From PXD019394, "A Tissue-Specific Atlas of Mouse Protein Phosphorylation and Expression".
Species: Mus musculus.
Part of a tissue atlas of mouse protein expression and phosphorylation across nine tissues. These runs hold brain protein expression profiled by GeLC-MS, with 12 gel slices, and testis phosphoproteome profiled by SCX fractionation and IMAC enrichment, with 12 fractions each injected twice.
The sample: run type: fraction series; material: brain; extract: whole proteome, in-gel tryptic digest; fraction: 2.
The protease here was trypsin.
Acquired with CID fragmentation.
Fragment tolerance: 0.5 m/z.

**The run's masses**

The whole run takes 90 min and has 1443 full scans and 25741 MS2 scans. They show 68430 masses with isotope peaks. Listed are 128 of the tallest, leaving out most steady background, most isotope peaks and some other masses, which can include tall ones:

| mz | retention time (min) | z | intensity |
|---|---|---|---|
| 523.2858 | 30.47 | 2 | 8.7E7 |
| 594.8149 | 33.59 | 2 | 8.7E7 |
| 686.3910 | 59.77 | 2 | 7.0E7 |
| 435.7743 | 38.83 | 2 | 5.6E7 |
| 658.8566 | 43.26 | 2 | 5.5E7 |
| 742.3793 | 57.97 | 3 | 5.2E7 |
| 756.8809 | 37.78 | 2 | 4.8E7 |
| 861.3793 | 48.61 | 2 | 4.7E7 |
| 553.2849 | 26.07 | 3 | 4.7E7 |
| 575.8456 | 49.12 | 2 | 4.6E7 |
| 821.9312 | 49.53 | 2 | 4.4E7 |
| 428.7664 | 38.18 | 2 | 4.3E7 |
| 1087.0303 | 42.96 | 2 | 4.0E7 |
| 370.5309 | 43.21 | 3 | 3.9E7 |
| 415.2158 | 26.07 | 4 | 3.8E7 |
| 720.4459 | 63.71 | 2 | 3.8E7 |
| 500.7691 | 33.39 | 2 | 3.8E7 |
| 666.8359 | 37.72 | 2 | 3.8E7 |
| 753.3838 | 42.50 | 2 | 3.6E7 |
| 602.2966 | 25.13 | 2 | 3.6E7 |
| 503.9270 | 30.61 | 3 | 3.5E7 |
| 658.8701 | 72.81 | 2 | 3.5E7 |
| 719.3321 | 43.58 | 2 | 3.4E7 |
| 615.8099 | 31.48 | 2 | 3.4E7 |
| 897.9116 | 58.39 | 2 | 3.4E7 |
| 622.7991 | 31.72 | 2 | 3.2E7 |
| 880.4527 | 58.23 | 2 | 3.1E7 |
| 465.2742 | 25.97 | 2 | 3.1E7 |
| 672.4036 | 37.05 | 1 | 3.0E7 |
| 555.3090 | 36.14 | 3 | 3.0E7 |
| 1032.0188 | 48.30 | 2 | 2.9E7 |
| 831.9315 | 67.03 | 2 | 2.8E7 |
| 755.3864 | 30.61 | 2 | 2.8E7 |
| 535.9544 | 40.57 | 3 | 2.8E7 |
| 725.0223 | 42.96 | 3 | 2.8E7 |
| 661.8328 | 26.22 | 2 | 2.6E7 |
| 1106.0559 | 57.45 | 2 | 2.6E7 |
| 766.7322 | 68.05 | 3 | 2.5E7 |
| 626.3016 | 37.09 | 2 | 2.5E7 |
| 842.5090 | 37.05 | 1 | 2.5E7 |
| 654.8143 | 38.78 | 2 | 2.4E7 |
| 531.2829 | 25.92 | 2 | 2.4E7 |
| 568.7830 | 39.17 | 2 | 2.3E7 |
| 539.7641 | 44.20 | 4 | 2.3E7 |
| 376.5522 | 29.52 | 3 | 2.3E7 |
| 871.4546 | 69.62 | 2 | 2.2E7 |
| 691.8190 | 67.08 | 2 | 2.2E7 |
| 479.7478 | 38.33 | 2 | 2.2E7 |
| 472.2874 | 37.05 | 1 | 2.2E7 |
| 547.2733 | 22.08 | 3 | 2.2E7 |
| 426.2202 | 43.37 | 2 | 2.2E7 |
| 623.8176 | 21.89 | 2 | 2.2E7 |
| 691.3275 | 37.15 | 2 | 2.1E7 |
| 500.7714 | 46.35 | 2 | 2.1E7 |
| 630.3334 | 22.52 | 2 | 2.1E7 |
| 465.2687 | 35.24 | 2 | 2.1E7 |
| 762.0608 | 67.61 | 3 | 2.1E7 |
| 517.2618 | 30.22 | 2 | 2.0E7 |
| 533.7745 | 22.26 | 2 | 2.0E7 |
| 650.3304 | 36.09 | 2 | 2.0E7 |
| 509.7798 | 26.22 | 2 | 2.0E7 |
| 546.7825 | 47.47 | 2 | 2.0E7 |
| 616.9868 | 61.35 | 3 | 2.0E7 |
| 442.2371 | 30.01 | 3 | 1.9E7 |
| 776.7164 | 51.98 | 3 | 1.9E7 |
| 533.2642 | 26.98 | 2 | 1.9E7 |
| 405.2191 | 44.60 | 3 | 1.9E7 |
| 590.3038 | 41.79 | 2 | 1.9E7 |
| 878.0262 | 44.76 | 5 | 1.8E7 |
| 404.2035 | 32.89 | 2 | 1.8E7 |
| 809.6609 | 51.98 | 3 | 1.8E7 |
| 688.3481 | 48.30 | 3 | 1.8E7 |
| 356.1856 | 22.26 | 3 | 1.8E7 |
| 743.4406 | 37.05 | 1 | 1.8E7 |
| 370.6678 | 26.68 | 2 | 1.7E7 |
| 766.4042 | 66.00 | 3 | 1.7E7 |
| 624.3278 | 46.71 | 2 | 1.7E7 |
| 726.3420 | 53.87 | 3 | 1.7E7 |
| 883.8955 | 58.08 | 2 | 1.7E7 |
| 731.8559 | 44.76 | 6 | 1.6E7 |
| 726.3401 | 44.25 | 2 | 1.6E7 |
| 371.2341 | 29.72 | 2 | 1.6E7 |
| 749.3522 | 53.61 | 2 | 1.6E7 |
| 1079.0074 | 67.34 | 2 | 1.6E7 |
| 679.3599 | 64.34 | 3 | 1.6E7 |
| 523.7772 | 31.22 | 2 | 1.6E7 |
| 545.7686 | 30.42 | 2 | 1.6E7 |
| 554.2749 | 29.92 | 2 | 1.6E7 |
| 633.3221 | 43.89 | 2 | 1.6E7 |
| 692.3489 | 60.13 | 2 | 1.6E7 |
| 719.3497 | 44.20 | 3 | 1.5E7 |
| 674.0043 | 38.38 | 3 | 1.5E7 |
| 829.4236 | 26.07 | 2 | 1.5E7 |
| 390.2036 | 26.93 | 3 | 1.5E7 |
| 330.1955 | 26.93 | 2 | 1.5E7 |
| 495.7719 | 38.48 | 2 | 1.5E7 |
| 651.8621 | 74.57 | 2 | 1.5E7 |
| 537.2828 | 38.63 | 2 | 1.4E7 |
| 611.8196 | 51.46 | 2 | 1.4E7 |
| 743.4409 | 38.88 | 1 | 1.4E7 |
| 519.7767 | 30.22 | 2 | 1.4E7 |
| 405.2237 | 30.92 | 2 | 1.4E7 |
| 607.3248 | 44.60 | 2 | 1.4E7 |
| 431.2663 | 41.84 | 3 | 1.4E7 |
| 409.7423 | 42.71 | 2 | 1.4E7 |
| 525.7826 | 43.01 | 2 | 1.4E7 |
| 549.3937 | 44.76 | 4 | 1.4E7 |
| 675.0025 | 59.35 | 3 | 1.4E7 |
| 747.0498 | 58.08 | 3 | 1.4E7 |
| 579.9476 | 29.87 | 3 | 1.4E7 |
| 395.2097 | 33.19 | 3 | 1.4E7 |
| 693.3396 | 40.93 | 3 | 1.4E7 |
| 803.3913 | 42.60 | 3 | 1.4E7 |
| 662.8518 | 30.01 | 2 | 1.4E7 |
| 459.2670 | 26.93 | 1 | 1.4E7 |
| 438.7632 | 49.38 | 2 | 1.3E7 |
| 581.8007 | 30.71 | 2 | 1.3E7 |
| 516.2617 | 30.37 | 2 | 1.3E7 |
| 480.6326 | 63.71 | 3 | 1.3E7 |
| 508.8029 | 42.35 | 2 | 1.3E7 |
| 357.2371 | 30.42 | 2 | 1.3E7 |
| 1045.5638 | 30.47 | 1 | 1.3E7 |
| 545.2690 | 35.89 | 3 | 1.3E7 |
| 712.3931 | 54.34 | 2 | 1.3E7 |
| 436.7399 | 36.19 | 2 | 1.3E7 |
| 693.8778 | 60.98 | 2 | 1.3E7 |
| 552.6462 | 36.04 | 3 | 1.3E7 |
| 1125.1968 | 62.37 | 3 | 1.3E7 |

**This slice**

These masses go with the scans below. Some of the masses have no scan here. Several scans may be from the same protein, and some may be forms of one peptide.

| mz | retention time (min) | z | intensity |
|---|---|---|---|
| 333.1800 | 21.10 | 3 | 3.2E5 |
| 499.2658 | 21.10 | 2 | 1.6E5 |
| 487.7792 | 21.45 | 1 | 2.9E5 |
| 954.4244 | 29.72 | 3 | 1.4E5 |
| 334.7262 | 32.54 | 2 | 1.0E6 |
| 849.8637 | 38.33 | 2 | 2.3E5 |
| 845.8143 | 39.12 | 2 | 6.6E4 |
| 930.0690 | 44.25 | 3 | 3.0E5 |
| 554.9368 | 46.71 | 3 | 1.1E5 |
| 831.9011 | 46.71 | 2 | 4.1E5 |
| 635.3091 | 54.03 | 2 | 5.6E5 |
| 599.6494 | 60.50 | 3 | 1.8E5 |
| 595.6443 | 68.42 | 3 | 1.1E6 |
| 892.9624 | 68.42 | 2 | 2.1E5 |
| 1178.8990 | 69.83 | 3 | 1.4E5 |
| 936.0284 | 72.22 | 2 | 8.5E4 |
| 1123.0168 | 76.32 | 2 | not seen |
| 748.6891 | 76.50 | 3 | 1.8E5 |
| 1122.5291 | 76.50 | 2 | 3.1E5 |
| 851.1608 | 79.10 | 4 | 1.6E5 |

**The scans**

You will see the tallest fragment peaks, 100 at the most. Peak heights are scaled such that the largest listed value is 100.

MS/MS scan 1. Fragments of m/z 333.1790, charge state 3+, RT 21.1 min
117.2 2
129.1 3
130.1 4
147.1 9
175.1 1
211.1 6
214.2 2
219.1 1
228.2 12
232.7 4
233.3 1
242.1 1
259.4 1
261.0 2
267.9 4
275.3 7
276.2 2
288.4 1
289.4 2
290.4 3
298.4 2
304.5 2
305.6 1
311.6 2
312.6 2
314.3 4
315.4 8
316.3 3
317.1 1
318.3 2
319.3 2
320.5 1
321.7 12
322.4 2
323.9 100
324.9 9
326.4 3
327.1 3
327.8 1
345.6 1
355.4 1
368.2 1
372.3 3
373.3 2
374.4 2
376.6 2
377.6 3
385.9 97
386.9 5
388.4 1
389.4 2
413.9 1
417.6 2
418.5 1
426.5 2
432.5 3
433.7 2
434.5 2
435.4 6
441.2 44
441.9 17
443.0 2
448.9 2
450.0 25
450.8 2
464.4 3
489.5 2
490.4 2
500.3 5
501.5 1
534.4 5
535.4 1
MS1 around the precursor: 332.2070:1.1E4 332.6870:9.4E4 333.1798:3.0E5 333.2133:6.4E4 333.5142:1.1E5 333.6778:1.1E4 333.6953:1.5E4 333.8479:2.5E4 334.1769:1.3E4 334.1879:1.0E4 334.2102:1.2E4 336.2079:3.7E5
Peak labels: 147.1: y_1 | 534.4: y_4 | 385.9: y_6^2 | 450.0: y_7^2 | 228.2: b_2 | 464.4: b_4 | 232.7: b_4^2 | 535.4: y_4 M+1
Hits:
* VQVHC(+57.02)LNK: almost certain
Protein: Sortilin-related receptor (Sorl1, O88307)

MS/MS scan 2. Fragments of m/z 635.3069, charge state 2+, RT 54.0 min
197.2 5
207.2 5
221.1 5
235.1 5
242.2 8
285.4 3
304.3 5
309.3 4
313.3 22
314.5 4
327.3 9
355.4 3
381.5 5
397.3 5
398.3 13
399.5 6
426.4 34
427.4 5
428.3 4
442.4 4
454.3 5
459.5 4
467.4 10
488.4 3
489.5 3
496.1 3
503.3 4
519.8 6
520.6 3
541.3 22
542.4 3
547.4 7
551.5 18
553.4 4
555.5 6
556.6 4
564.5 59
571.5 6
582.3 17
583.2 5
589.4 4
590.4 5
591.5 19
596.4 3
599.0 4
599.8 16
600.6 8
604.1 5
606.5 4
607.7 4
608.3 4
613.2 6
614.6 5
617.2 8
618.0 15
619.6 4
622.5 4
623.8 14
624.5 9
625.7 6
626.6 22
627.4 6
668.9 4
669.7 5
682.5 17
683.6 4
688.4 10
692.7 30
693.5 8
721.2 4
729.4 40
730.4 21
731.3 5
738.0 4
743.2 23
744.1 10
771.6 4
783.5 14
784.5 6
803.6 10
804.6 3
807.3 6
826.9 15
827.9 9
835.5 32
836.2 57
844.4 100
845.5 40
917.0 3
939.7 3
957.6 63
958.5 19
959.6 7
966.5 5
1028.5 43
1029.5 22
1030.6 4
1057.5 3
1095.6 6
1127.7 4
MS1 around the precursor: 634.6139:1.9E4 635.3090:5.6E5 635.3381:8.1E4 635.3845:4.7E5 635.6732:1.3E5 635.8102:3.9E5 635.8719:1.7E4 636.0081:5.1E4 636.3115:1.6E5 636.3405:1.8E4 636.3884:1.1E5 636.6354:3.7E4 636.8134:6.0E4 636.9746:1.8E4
Peak labels: 304.3: y_2 | 467.4: y_3 | 582.3: y_4 | 729.4: y_5 | 844.4: y_6 | 957.6: y_7 | 1028.5: y_8 | 1127.7: y_9 | 564.5: y_9^2 | 242.2: b_3 | 313.3: b_4 | 426.4: b_5 | 541.3: b_6 | 688.4: b_7 | 803.6: b_8 | 966.5: b_9 | 1095.6: b_10 | 398.3: a_5 | 626.6: p-18^2 | 427.4: b_5 M+1 | 542.4: b_6 M+1 | 583.2: y_4 M+1 | 730.4: y_5 M+1 | 804.6: b_8 M+1 | 845.5: y_6 M+1 | 958.5: y_7 M+1 | 1029.5: y_8 M+1
Hits:
* AAVALDFDYER: almost certain
Protein: Sortilin-related receptor (Sorl1, O88307)

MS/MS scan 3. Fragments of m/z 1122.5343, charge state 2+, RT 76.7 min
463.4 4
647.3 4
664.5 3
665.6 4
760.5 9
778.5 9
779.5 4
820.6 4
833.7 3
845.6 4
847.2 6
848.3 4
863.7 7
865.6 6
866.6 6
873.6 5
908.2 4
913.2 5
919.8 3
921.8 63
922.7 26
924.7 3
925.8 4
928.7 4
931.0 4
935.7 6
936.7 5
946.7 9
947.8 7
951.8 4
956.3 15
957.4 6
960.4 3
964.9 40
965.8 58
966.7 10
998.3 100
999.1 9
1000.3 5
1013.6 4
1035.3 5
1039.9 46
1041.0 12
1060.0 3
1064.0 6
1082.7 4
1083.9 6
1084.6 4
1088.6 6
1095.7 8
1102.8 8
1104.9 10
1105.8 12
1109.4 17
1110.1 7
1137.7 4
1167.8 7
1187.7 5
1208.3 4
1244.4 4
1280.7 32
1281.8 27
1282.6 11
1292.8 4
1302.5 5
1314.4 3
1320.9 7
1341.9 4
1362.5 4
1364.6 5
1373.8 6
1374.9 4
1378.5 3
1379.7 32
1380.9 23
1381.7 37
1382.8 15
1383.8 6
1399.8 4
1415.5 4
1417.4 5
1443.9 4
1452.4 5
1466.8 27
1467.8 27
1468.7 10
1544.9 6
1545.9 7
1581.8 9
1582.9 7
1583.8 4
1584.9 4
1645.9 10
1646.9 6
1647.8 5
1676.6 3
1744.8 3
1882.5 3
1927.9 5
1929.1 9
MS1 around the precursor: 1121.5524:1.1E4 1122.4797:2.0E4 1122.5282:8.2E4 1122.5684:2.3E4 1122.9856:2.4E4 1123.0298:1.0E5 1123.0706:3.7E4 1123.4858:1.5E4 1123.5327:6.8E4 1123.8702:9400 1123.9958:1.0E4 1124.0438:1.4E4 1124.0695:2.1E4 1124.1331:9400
Peak labels: 664.5: y_6 | 924.7: y_8 | 1039.9: y_9 | 1379.7: y_12 | 1466.8: y_13 | 1581.8: y_14 | 1744.8: y_15 | 921.8: y_16^2 | 1929.1: y_17 | 964.9: y_17^2 | 778.5: b_6 | 1927.9: b_16 | 647.3: y_6-17 | 760.5: b_6-18 | 847.2: b_7-18 | 1302.5: b_11-18 | 1415.5: b_12-18 | 779.5: b_6 M+1 | 1041.0: y_9 M+1 | 1380.9: y_12 M+1 | 1467.8: y_13 M+1 | 1582.9: y_14 M+1
Hits:
* WESPYDSPDQDLFYAIAVK: highly likely
Protein: Sortilin-related receptor (Sorl1, O88307)

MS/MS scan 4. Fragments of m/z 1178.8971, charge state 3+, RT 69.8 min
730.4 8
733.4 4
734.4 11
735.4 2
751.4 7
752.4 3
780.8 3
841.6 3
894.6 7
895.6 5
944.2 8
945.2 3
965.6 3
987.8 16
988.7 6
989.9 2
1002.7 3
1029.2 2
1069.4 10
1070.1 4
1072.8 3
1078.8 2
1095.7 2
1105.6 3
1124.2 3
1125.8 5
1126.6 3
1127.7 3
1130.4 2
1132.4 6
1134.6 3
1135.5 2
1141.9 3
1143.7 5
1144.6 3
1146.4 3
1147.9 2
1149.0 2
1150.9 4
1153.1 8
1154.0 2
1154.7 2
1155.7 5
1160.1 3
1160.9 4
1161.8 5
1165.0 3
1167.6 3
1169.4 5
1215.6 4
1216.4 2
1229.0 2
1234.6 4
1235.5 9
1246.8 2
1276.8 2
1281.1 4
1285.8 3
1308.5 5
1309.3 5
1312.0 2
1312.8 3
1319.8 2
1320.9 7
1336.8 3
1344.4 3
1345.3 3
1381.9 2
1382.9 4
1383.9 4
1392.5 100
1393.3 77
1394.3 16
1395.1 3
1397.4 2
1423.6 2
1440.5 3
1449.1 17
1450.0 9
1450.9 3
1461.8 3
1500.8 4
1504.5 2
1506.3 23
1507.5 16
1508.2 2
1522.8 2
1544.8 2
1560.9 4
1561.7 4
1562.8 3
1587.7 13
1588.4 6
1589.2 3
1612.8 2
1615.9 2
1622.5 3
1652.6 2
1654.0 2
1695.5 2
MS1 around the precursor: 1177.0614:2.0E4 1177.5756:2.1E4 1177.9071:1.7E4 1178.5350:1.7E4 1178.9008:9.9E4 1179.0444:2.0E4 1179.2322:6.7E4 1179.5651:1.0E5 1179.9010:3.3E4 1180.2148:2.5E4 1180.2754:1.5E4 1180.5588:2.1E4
Peak labels: 841.6: y_8 | 987.8: y_20^2 | 1069.4: y_21^2 | 1392.5: y_27^2 | 1449.1: y_28^2 | 1506.3: y_29^2 | 1587.7: y_30^2 | 734.4: b_7-18 | 735.4: b_7-18 M+1
Hits:
* SGSEYN(+0.98)LPAFMSLYSPTETPSGSSTTPSSGRPLK: less likely
* SGSEYNLPAFMSLYSPTETPSGSSTTPSSGRPLK with an M+1 precursor: less likely
Protein: Protein bassoon (Bsn, O88737), if the peptide is right

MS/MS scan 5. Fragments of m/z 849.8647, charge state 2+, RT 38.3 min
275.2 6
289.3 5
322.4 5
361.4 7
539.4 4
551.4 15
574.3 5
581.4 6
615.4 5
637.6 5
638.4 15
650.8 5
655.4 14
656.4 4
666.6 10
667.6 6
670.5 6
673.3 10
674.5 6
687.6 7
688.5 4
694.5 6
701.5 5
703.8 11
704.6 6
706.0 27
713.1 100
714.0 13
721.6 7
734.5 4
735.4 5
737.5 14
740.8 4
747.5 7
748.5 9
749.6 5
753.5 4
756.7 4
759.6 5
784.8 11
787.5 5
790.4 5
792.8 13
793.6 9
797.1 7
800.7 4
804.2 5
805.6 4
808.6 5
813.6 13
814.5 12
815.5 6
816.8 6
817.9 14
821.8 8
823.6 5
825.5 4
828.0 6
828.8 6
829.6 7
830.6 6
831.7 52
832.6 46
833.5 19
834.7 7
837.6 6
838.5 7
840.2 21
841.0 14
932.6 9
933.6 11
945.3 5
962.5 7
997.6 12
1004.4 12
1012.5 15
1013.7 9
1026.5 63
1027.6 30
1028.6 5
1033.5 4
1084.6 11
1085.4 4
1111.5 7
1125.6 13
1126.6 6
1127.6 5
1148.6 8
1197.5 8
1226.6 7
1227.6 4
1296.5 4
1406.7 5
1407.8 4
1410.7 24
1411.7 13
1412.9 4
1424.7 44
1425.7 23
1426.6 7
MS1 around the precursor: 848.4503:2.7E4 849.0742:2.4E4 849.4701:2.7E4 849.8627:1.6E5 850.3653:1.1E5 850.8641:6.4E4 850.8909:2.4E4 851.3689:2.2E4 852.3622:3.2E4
Peak labels: nothing assigned
Hits: unidentified

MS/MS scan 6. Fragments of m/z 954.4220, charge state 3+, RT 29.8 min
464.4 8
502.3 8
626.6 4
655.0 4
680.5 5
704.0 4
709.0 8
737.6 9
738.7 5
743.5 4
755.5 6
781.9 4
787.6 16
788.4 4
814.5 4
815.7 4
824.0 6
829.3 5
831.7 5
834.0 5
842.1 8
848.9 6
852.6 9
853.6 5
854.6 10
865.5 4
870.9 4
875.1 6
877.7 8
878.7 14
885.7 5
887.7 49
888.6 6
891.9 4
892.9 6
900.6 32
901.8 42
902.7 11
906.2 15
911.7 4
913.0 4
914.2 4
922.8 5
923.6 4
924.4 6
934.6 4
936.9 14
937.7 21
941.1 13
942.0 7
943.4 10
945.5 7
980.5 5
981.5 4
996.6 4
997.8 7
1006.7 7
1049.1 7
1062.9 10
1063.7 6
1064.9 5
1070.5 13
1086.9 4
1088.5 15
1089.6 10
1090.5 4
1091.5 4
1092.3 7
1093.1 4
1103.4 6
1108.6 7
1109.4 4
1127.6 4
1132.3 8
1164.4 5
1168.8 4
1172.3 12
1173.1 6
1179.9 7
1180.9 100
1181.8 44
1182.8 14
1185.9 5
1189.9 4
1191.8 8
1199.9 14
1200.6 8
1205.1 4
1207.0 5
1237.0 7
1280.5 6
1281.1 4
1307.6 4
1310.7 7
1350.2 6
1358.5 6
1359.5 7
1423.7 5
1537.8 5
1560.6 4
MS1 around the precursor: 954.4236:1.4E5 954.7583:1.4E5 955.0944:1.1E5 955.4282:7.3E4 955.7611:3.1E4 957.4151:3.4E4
Peak labels: 464.4: y_4 | 680.5: y_6 | 737.6: y_7 | 852.6: y_8 | 980.5: y_9 | 1108.6: y_10 | 1307.6: y_12 | 887.7: y_17^2 | 1180.9: y_23^2 | 787.6: y_23^3 | 502.3: b_5 | 1088.5: b_11 | 842.1: b_17^2 | 877.7: b_18^2 | 1062.9: b_21^2 | 1199.9: b_24^2 | 878.7: y_17-18^2 | 1070.5: b_11-18 | 738.7: y_7 M+1 | 853.6: y_8 M+1 | 981.5: y_9 M+1 | 1089.6: b_11 M+1
Hits:
* EGDAEPPPHSAPPASNQAQQN(+0.98)GSEPGYK: highly likely
Protein: NAC-alpha domain-containing protein 1 (Nacad, Q5SWP3)

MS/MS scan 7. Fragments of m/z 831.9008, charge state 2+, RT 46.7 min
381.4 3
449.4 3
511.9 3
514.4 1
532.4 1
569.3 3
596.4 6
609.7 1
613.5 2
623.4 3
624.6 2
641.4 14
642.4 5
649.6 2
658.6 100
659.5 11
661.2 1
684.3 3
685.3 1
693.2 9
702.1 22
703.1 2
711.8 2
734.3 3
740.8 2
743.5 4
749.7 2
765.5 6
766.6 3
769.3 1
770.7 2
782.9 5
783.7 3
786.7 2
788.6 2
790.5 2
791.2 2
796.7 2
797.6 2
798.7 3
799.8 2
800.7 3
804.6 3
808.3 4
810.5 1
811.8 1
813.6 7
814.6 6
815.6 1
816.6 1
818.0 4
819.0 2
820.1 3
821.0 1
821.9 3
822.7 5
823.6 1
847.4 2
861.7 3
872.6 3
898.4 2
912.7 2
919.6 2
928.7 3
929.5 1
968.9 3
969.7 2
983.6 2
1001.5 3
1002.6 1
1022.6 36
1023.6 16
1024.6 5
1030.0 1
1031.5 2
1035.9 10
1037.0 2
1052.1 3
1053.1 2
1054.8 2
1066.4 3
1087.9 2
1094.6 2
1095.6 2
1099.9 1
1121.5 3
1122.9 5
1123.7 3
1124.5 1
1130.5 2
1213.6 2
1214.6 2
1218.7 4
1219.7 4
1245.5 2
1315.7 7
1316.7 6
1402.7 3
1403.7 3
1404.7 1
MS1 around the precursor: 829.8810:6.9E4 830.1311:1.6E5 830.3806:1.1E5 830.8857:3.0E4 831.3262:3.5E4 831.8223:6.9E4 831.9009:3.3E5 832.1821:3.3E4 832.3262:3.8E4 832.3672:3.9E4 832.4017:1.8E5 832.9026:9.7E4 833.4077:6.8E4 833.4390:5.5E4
Peak labels: 569.3: y_5 | 765.5: y_7 | 1022.6: y_9 | 511.9: y_9^2 | 1121.5: y_10 | 1218.7: y_11 | 1315.7: y_12 | 658.6: y_12^2 | 1402.7: y_13 | 702.1: y_13^2 | 641.4: b_6 | 898.4: b_8 | 693.2: y_13-18^2 | 623.4: b_6-18 | 613.5: a_6 | 642.4: b_6 M+1 | 766.6: y_7 M+1 | 1023.6: y_9 M+1 | 1219.7: y_11 M+1 | 1316.7: y_12 M+1 | 1403.7: y_13 M+1
Hits:
* PYSPPVPC(+57.02)PVGSSYR: almost certain
Protein: Sortilin-related receptor (Sorl1, O88307)

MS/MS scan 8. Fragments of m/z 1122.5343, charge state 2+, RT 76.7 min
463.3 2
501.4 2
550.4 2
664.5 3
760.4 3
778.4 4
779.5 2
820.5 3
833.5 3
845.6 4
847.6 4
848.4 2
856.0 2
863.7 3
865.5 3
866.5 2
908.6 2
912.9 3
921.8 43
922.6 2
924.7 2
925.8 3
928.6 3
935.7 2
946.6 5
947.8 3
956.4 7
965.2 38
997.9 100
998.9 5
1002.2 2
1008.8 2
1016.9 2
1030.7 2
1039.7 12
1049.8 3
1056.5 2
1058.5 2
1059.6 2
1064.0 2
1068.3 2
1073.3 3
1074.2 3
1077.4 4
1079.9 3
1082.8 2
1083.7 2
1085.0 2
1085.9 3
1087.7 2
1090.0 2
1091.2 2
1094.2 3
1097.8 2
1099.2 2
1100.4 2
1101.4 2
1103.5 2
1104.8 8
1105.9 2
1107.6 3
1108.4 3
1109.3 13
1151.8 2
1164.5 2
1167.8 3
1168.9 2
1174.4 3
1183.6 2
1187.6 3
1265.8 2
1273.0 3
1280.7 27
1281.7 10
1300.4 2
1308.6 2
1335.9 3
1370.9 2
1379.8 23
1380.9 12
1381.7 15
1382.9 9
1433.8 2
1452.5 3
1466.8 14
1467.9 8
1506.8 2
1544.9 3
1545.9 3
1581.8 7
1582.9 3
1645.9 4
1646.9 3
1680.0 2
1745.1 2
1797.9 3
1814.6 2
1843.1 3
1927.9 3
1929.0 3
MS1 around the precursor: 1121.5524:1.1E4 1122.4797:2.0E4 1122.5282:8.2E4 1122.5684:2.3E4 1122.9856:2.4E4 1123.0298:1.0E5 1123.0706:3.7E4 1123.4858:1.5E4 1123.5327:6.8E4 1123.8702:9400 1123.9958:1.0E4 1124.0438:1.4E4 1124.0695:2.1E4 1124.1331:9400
Same precursor as scan 3 and at about the same time. Shared peaks include scan 3's y_6, y_8, y_9, y_12, y_13, y_14, y_16^2 and y_17^2.
Peak labels: 501.4: y_5 | 664.5: y_6 | 924.7: y_8 | 1039.7: y_9 | 1167.8: y_10 | 1379.8: y_12 | 1466.8: y_13 | 1581.8: y_14 | 921.8: y_16^2 | 965.2: y_17^2 | 778.4: b_6 | 865.5: b_7 | 1077.4: b_9 | 1433.8: b_12 | 1927.9: b_16 | 760.4: b_6-18 | 1059.6: b_9-18 | 1187.6: b_10-18 | 1797.9: b_15-17 | 779.5: b_6 M+1 | 1168.9: y_10 M+1 | 1380.9: y_12 M+1 | 1467.9: y_13 M+1 | 1582.9: y_14 M+1
Hits:
* WESPYDSPDQDLFYAIAVK: highly likely
Protein: Sortilin-related receptor (Sorl1, O88307)

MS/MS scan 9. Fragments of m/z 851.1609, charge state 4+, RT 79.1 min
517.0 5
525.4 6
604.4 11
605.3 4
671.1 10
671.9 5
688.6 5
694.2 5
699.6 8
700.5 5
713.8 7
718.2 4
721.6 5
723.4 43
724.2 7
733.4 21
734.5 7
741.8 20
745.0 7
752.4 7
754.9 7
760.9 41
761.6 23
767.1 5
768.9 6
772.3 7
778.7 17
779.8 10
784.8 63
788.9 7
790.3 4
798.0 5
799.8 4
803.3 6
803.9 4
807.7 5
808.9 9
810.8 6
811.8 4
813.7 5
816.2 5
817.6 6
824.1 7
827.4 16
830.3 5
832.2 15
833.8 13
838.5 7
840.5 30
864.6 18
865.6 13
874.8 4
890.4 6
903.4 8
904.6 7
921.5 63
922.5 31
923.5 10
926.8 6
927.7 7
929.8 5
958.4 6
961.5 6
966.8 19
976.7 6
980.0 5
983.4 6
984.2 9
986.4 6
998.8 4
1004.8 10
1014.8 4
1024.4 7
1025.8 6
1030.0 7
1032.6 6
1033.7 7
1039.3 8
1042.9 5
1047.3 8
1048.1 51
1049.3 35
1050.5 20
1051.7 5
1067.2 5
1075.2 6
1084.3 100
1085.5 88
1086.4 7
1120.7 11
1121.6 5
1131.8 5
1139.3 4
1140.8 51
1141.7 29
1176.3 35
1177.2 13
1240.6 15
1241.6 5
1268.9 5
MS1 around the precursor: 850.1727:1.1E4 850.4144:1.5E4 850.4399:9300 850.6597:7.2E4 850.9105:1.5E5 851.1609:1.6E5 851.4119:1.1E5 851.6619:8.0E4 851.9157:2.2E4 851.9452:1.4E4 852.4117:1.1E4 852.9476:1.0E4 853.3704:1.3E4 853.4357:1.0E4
Peak labels: 604.4: y_5 | 733.4: y_6 | 864.6: y_7 | 921.5: y_8 | 1120.7: y_10 | 699.6: b_19^3 | 1084.3: b_20^2 | 723.4: b_20^3 | 1140.8: b_21^2 | 760.9: b_21^3 | 1176.3: b_22^2 | 784.8: b_22^3 | 1240.6: b_23^2 | 827.4: b_23^3 | 966.8: b_27^3 | 1004.8: b_28^3 | 605.3: y_5 M+1 | 734.5: y_6 M+1 | 922.5: y_8 M+1 | 1121.6: y_10 M+1
Hits:
* EALPGPHYYTWGDHGGIIMAIAQGMETNELK with an M+2 precursor: highly likely
Protein: Sortilin-related receptor (Sorl1, O88307)

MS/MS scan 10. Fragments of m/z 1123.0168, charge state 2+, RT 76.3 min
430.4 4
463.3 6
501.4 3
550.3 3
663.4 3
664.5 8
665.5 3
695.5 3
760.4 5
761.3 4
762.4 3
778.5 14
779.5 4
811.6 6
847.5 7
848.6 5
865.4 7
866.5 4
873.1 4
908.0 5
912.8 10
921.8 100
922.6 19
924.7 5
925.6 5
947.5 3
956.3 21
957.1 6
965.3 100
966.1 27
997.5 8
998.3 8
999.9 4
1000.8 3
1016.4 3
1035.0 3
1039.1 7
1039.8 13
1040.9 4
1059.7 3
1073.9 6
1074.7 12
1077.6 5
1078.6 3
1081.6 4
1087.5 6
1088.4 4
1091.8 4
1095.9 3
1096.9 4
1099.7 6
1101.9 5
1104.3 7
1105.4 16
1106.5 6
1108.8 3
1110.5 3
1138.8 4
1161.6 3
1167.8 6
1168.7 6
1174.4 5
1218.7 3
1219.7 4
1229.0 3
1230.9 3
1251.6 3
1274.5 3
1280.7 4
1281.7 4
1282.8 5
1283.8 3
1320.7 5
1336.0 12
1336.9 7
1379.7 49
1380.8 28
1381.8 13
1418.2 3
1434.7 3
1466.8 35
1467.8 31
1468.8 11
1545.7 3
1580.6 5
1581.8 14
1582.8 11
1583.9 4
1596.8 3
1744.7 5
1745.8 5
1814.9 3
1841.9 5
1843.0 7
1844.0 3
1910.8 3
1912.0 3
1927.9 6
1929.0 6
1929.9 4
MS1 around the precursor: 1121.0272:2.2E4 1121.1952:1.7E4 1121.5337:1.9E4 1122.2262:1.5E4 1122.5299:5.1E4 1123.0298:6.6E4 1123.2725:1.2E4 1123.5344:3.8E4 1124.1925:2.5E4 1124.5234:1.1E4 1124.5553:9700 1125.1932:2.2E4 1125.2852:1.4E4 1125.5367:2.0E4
Peak labels: 430.4: y_4 | 501.4: y_5 | 664.5: y_6 | 811.6: y_7 | 924.7: y_8 | 1039.8: y_9 | 1167.8: y_10 | 1282.8: y_11 | 1379.7: y_12 | 1466.8: y_13 | 1581.8: y_14 | 1841.9: y_16 | 921.8: y_16^2 | 965.3: y_17^2 | 663.4: b_5 | 778.5: b_6 | 865.4: b_7 | 1077.6: b_9 | 1320.7: b_11 | 1580.6: b_13 | 1814.9: b_15 | 1927.9: b_16 | 956.3: y_17-18^2 | 760.4: b_6-18 | 847.5: b_7-18 | 665.5: y_6 M+1 | 779.5: b_6 M+1 | 848.6: b_7-18 M+1 | 866.5: b_7 M+1 | 1040.9: y_9 M+1 | 1078.6: b_9 M+1 | 1283.8: y_11 M+1 | 1380.8: y_12 M+1 | 1467.8: y_13 M+1 | 1582.8: y_14 M+1
Hits:
* WESPYDSPDQDLFYAIAVK with an M+1 precursor: about even
* WESPYDSPDQ(+0.98)DLFYAIAVK: less likely
Either deamidation, or the instrument picked a heavier isotope.
Protein: Sortilin-related receptor (Sorl1, O88307)

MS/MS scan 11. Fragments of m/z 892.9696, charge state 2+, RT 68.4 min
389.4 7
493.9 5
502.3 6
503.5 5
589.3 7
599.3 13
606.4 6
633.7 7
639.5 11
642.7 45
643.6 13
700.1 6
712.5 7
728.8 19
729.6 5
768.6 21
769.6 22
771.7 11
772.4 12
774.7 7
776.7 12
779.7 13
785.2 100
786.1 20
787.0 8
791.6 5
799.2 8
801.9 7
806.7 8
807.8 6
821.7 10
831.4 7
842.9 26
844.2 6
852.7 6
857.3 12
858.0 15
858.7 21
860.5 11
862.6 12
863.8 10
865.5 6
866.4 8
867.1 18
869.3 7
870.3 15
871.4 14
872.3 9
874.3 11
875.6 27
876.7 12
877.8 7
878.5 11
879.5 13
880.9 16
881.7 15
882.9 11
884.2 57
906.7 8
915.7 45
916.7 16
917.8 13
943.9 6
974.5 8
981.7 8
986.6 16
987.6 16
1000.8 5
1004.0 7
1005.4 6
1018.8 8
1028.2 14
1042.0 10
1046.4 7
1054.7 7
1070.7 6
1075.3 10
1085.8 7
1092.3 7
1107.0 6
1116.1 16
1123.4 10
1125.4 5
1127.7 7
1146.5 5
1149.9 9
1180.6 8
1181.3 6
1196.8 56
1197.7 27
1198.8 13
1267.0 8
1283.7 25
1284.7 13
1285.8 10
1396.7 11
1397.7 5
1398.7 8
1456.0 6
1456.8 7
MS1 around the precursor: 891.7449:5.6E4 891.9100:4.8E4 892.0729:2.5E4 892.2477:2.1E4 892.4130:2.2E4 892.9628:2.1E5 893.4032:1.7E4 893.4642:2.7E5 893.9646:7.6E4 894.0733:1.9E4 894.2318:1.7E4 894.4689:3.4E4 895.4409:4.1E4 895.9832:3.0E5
Peak labels: 389.4: y_3 | 639.5: y_5 | 768.6: y_6 | 915.7: y_7 | 986.6: y_8 | 493.9: y_8^2 | 1196.8: y_10 | 700.1: y_12^2 | 1456.0: y_13 | 785.2: y_14^2 | 502.3: b_5 | 589.3: b_6 | 1146.5: b_11 | 1396.7: b_13 | 852.7: b_9-18 | 642.7: y_11^2 or b_12^2 | 1283.7: y_11 or b_12 | 884.2: p-18^2 | 916.7: y_7 M+1 | 1197.7: y_10 M+1 | 1397.7: b_13 M+1
Hits:
* TDLGDSPLAFEHILTR: highly likely
Protein: Sortilin-related receptor (Sorl1, O88307)

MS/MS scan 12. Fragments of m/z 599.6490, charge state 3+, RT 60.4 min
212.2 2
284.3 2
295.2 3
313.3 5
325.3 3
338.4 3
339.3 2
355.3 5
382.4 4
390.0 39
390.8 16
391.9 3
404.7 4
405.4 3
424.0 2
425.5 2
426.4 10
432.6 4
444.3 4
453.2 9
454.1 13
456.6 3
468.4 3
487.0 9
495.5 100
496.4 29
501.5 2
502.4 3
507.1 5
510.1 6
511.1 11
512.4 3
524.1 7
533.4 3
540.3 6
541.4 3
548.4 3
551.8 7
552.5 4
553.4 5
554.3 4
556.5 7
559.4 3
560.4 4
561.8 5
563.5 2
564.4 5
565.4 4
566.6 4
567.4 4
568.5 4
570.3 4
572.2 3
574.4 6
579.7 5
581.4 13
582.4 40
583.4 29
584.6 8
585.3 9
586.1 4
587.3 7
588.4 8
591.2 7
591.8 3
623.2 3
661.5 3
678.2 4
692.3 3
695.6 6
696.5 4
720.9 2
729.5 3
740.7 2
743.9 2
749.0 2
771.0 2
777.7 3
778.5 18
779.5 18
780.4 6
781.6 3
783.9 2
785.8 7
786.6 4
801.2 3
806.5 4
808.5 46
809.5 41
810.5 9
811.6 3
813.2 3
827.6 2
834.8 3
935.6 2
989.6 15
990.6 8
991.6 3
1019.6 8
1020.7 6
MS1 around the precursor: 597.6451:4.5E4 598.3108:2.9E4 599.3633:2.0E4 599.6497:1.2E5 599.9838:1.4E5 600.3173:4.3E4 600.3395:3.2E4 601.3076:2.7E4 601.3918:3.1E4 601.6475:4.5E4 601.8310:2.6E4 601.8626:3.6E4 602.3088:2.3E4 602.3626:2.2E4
Peak labels: nothing assigned
Hits: no reliable match

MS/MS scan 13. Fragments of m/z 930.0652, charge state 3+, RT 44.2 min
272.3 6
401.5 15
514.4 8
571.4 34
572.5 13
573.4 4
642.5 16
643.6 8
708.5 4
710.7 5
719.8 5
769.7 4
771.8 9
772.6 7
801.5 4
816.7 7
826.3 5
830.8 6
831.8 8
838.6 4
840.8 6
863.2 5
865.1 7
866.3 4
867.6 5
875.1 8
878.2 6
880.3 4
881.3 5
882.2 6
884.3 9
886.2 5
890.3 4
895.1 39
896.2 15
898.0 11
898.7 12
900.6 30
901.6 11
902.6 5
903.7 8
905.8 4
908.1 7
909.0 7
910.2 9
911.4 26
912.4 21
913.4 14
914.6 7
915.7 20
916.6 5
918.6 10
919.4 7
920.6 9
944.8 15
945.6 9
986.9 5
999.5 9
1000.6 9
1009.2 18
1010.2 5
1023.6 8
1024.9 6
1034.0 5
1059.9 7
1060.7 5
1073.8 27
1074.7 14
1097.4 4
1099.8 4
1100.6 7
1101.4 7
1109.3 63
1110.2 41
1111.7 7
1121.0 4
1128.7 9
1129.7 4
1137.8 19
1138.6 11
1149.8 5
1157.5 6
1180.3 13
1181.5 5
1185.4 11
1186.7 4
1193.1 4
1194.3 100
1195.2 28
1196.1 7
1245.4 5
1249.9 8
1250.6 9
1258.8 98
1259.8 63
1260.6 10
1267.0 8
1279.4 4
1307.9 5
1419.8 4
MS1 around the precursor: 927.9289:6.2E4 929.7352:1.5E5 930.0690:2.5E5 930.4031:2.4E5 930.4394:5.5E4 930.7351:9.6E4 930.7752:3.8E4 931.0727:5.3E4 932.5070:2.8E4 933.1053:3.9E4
Peak labels: 272.3: y_2 | 401.5: y_3 | 514.4: y_4 | 571.4: y_5 | 900.6: y_8 | 999.5: y_9 | 1128.7: y_10 | 1109.3: b_18^2 | 1194.3: b_20^2 | 1111.7: y_10-17 | 642.5: y_6 or b_5 | 572.5: y_5 M+1 | 901.6: y_8 M+1 | 1129.7: y_10 M+1
Hits:
* VRPEC(+57.02)EEQ(+0.98)EEEDEEVEEAGLEPR: about even
* VR(+0.98)PEC(+57.02)EEQEEEDEEVEEAGLEPR: less likely
The doubt is over which residue is modified.
Protein: NAC-alpha domain-containing protein 1 (Nacad, Q5SWP3)

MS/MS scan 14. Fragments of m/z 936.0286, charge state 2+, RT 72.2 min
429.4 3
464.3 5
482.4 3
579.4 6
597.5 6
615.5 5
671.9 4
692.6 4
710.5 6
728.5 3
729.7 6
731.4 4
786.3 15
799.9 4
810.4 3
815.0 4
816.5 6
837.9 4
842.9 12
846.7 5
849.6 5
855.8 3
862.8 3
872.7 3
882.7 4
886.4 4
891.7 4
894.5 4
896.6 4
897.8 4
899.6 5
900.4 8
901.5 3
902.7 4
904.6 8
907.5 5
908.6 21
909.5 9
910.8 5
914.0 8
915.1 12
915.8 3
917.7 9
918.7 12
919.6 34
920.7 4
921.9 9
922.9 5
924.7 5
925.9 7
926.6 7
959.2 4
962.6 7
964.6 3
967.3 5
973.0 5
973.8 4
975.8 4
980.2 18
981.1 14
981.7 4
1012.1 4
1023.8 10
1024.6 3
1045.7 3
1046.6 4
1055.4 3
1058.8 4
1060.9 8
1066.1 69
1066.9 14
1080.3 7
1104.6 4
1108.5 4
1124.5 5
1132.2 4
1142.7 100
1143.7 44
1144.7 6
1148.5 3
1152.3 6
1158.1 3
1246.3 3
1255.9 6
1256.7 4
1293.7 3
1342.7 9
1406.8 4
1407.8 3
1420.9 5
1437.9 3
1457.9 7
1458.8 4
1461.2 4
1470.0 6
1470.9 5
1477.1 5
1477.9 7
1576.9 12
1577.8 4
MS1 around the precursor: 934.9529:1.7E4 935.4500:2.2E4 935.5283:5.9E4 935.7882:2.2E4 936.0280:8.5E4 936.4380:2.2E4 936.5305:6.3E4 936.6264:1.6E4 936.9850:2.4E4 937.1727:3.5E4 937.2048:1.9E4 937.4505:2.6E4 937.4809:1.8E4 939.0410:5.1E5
Peak labels: 464.3: y_4 | 908.6: y_8 | 1045.7: y_9 | 1142.7: y_10 | 1255.9: y_11 | 1342.7: y_12 | 1457.9: y_13 | 786.3: y_14^2 | 842.9: y_15^2 | 615.5: b_6 | 728.5: b_7 | 962.6: b_9 | 1293.7: b_12 | 1406.8: b_13 | 1477.9: b_14 | 1576.9: b_15 | 710.5: b_7-18 | 909.5: y_8 M+1 | 1143.7: y_10 M+1 | 1256.7: y_11 M+1 | 1407.8: b_13 M+1 | 1458.8: y_13 M+1 | 1577.8: b_15 M+1
Hits:
* SVILDSLPHPYAIAVFK with an M+1 precursor: almost certain
Protein: Sortilin-related receptor (Sorl1, O88307)

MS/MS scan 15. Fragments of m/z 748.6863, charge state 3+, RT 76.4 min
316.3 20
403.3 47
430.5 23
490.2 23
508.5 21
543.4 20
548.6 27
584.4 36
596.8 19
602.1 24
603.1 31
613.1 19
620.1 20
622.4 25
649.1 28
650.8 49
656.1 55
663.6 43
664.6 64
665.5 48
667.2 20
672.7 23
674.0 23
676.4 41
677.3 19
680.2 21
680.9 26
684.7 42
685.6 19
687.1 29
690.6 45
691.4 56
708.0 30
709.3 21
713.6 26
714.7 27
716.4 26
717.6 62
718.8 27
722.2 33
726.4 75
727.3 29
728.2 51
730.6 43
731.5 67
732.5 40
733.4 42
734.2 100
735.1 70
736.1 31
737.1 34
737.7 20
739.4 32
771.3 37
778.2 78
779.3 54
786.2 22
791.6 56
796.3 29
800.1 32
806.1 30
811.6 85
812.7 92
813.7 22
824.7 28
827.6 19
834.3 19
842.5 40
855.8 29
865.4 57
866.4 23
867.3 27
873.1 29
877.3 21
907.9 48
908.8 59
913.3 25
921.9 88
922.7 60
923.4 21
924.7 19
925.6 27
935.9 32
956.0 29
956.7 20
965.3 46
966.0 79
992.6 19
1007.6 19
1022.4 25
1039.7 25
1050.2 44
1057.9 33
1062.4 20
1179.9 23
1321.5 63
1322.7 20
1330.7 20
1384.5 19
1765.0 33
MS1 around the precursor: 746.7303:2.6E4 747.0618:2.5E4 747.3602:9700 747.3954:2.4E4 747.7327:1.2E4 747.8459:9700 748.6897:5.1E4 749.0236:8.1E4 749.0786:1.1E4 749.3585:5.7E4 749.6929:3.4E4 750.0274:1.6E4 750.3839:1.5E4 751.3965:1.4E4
The same neutral mass as scan 3, at another charge and at about the same time. Recurring here: that scan's y_6, y_8, y_9, y_16^2 and y_17^2.
Peak labels: 430.5: y_4 | 664.6: y_6 | 811.6: y_7 | 924.7: y_8 | 1039.7: y_9 | 584.4: y_10^2 | 690.6: y_12^2 | 734.2: y_13^2 | 921.9: y_16^2 | 965.3: y_17^2 | 316.3: b_2 | 403.3: b_3 | 865.4: b_7 | 717.6: b_12^2 | 907.9: b_15^2 | 866.4: b_7 M+1
Hits:
* WESPYDSPDQDLFYAIAVK: almost certain
Protein: Sortilin-related receptor (Sorl1, O88307)

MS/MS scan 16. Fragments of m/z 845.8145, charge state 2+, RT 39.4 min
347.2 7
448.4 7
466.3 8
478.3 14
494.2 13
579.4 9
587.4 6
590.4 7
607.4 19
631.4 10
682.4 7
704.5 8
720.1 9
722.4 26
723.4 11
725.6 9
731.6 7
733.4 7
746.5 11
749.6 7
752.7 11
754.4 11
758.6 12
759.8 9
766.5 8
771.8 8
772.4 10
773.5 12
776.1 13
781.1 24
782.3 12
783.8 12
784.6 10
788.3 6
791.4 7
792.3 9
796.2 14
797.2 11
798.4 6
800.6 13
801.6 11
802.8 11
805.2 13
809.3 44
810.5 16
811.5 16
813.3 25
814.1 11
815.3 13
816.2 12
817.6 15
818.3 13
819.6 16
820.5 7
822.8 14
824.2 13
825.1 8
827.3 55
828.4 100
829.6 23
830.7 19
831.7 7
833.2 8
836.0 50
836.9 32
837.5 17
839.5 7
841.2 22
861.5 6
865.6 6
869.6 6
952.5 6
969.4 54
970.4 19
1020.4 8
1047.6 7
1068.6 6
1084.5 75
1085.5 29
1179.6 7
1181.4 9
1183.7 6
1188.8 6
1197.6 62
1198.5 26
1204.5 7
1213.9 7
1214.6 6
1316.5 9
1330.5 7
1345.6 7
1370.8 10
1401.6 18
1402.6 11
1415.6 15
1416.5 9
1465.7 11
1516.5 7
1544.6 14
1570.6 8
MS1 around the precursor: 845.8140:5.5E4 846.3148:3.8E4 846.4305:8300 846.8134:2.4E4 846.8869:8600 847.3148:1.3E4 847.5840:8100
Peak labels: 478.3: y_4 | 809.3: y_7 | 969.4: y_8 | 1084.5: y_9 | 1197.6: y_10 | 1401.6: y_12 | 347.2: b_3 | 494.2: b_4 | 1415.6: b_12 | 1544.6: b_13 | 791.4: y_7-18 | 1179.6: y_10-18 | 466.3: a_4 | 579.4: a_5 | 607.4: y_5 or b_5 | 722.4: y_6 or b_6 | 810.5: y_7 M+1 | 970.4: y_8 M+1 | 1085.5: y_9 M+1 | 1198.5: y_10 M+1 | 1402.6: y_12 M+1 | 1416.5: b_12 M+1
Hits:
* C(+71.04)DGFLDC(+57.02)SDESDEK: highly likely
Protein: Sortilin-related receptor (Sorl1, O88307)

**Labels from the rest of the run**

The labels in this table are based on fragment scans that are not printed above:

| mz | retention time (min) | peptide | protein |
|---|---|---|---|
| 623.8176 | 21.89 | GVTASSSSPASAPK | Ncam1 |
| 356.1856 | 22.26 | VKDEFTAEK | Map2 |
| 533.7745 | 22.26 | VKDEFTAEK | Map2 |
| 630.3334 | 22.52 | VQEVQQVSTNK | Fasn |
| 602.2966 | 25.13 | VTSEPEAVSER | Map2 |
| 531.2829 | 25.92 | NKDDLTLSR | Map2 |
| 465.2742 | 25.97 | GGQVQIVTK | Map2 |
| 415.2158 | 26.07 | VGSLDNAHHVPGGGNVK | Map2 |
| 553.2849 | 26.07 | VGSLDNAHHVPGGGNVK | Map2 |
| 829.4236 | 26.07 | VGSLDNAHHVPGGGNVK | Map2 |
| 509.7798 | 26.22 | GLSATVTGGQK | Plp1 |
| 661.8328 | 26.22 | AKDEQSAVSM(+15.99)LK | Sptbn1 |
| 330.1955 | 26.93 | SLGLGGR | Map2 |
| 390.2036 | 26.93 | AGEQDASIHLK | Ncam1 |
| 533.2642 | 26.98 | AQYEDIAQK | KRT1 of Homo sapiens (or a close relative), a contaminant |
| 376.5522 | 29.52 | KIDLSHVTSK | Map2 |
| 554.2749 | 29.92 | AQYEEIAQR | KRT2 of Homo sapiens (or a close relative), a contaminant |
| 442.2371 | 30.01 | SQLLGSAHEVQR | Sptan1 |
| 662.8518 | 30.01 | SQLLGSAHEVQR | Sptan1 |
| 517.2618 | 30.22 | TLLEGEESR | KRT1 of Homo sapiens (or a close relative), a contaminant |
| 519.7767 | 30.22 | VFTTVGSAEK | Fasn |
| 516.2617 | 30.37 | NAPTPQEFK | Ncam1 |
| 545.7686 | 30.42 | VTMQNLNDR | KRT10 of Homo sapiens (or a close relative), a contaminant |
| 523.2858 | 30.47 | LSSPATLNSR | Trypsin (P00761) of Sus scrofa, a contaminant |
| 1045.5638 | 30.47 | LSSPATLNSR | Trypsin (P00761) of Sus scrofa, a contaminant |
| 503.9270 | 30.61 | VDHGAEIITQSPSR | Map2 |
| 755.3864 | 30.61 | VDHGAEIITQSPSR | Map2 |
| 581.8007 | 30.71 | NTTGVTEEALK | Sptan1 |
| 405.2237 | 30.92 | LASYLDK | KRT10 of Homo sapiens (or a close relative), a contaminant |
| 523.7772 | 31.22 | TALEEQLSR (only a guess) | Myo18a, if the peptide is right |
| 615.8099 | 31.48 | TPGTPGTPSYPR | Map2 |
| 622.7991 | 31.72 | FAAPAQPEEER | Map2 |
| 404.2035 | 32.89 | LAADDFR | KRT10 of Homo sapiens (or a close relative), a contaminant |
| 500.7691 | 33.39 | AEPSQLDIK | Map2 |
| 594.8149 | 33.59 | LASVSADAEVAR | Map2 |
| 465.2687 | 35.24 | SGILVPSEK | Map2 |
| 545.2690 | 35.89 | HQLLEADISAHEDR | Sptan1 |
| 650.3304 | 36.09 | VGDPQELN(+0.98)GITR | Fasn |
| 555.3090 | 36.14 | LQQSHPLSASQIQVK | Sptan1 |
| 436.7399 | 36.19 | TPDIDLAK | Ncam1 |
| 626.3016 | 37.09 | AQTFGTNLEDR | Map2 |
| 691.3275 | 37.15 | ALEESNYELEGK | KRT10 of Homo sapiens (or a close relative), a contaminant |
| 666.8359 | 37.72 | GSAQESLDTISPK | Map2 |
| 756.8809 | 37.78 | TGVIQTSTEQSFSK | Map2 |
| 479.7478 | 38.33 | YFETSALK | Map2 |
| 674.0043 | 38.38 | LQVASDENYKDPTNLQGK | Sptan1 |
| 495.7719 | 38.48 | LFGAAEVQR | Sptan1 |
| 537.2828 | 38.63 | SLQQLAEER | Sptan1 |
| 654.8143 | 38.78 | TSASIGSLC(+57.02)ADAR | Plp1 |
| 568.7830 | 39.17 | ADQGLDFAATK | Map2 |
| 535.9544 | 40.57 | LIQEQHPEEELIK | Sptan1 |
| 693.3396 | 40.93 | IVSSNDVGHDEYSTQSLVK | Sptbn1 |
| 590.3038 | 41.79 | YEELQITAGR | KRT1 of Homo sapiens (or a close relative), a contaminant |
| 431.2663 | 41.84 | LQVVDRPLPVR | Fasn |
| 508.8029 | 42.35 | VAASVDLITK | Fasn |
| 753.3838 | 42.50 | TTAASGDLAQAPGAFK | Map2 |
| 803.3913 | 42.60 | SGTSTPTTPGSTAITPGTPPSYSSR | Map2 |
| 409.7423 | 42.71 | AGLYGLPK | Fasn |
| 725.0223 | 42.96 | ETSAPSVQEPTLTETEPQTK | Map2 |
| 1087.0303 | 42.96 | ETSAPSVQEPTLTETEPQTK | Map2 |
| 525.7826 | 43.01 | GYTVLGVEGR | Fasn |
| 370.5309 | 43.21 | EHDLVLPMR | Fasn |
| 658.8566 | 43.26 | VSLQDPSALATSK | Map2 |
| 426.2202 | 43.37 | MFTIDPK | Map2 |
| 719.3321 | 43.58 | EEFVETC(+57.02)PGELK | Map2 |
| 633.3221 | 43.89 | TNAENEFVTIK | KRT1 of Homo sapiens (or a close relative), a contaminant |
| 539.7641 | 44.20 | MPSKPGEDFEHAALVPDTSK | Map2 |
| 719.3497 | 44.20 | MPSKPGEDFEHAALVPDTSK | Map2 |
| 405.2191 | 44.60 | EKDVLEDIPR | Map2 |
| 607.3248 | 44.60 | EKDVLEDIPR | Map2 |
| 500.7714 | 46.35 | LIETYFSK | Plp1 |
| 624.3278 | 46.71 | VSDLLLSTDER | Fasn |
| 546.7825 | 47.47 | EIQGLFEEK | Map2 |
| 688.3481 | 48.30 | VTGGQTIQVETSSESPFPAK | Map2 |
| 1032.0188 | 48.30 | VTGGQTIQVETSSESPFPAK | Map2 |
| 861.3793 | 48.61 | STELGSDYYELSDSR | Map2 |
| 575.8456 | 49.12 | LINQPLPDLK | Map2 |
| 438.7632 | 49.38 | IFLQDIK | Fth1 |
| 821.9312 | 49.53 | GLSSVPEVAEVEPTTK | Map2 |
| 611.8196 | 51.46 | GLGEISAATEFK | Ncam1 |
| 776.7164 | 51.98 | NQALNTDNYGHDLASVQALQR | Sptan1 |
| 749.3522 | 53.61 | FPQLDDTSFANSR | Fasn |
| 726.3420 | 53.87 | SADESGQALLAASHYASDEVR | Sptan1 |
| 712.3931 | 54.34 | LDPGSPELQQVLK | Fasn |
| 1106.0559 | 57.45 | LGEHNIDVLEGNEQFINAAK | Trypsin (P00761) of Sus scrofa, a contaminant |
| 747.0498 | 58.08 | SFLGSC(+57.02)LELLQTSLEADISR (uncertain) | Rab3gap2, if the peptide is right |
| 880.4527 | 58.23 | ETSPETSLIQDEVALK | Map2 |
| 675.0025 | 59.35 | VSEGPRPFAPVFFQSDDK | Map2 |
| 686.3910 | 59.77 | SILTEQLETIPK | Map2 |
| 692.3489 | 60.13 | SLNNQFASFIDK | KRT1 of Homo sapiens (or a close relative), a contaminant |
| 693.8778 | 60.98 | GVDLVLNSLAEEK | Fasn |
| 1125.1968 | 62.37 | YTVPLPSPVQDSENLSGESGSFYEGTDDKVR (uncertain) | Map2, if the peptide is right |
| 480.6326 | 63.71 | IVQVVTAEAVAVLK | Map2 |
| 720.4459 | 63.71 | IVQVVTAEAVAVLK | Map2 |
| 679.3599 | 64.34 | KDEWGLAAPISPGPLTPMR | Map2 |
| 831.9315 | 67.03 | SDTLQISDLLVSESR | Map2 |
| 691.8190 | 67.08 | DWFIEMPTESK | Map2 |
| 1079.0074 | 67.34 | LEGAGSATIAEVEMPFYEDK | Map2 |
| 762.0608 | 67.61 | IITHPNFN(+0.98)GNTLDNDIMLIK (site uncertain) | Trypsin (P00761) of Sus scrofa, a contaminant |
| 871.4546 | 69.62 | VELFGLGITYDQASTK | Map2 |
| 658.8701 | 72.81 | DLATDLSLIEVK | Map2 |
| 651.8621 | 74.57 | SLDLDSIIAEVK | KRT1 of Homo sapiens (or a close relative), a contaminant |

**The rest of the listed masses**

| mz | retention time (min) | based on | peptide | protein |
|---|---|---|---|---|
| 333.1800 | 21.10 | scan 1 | VQVHC(+57.02)LNK | Sorl1 |
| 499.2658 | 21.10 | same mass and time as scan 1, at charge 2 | VQVHC(+57.02)LNK | Sorl1 |
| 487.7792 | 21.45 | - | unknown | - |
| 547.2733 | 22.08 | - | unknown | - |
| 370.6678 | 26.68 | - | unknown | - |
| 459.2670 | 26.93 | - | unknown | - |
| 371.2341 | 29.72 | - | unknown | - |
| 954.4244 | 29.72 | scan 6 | EGDAEPPPHSAPPASNQAQQN(+0.98)GSEPGYK | Nacad |
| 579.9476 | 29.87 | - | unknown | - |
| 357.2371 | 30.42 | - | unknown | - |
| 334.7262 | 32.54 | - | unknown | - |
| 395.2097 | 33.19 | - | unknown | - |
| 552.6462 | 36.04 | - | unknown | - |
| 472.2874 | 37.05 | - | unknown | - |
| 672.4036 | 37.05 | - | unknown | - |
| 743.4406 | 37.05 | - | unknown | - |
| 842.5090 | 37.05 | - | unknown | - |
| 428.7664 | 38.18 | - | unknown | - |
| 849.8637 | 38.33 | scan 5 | unknown | - |
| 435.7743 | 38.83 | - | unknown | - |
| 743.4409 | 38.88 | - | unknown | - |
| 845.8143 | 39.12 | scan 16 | C(+71.04)DGFLDC(+57.02)SDESDEK | Sorl1 |
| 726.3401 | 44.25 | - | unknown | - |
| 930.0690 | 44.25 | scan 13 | VRPEC(+57.02)EEQ(+0.98)EEEDEEVEEAGLEPR (site uncertain) | Nacad |
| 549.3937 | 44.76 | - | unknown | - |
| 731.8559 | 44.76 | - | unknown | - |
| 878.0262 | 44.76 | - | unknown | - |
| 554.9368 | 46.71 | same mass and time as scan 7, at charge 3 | PYSPPVPC(+57.02)PVGSSYR | Sorl1 |
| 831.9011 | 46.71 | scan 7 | PYSPPVPC(+57.02)PVGSSYR | Sorl1 |
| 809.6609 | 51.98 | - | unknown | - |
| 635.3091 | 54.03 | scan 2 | AAVALDFDYER | Sorl1 |
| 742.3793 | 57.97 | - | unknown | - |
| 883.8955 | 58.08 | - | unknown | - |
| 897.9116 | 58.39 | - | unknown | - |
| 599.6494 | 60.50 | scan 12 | unknown | - |
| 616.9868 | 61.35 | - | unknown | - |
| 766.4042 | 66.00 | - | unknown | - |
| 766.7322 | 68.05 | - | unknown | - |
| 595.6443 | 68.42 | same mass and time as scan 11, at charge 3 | TDLGDSPLAFEHILTR | Sorl1 |
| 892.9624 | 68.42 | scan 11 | TDLGDSPLAFEHILTR | Sorl1 |
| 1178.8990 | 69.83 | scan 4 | SGSEYN(+0.98)LPAFMSLYSPTETPSGSSTTPSSGRPLK (only a guess) | Bsn, if the peptide is right |
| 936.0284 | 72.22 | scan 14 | SVILDSLPHPYAIAVFK with an M+1 precursor | Sorl1 |
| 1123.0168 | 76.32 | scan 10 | WESPYDSPDQDLFYAIAVK with an M+1 precursor (uncertain) | Sorl1 |
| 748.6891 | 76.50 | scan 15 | WESPYDSPDQDLFYAIAVK | Sorl1 |
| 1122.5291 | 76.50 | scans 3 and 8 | WESPYDSPDQDLFYAIAVK | Sorl1 |
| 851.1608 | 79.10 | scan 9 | EALPGPHYYTWGDHGGIIMAIAQGMETNELK with an M+2 precursor | Sorl1 |

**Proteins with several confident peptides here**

- Scans 1, 2, 3, 7, 8, 9, 10, 11, 14, 15 and 16: 8 peptides of Sortilin-related receptor (Sorl1, O88307). These scans cover residues 532-562, 709-723, 789-799, 954-970, 1534-1547, 1627-1634, 1825-1840 and 1953-1971 of its 2215 residues.
- Scans 6 and 13: 2 peptides of NAC-alpha domain-containing protein 1 (Nacad, Q5SWP3). These scans cover residues 919-946 and 1446-1468 of its 1504 residues.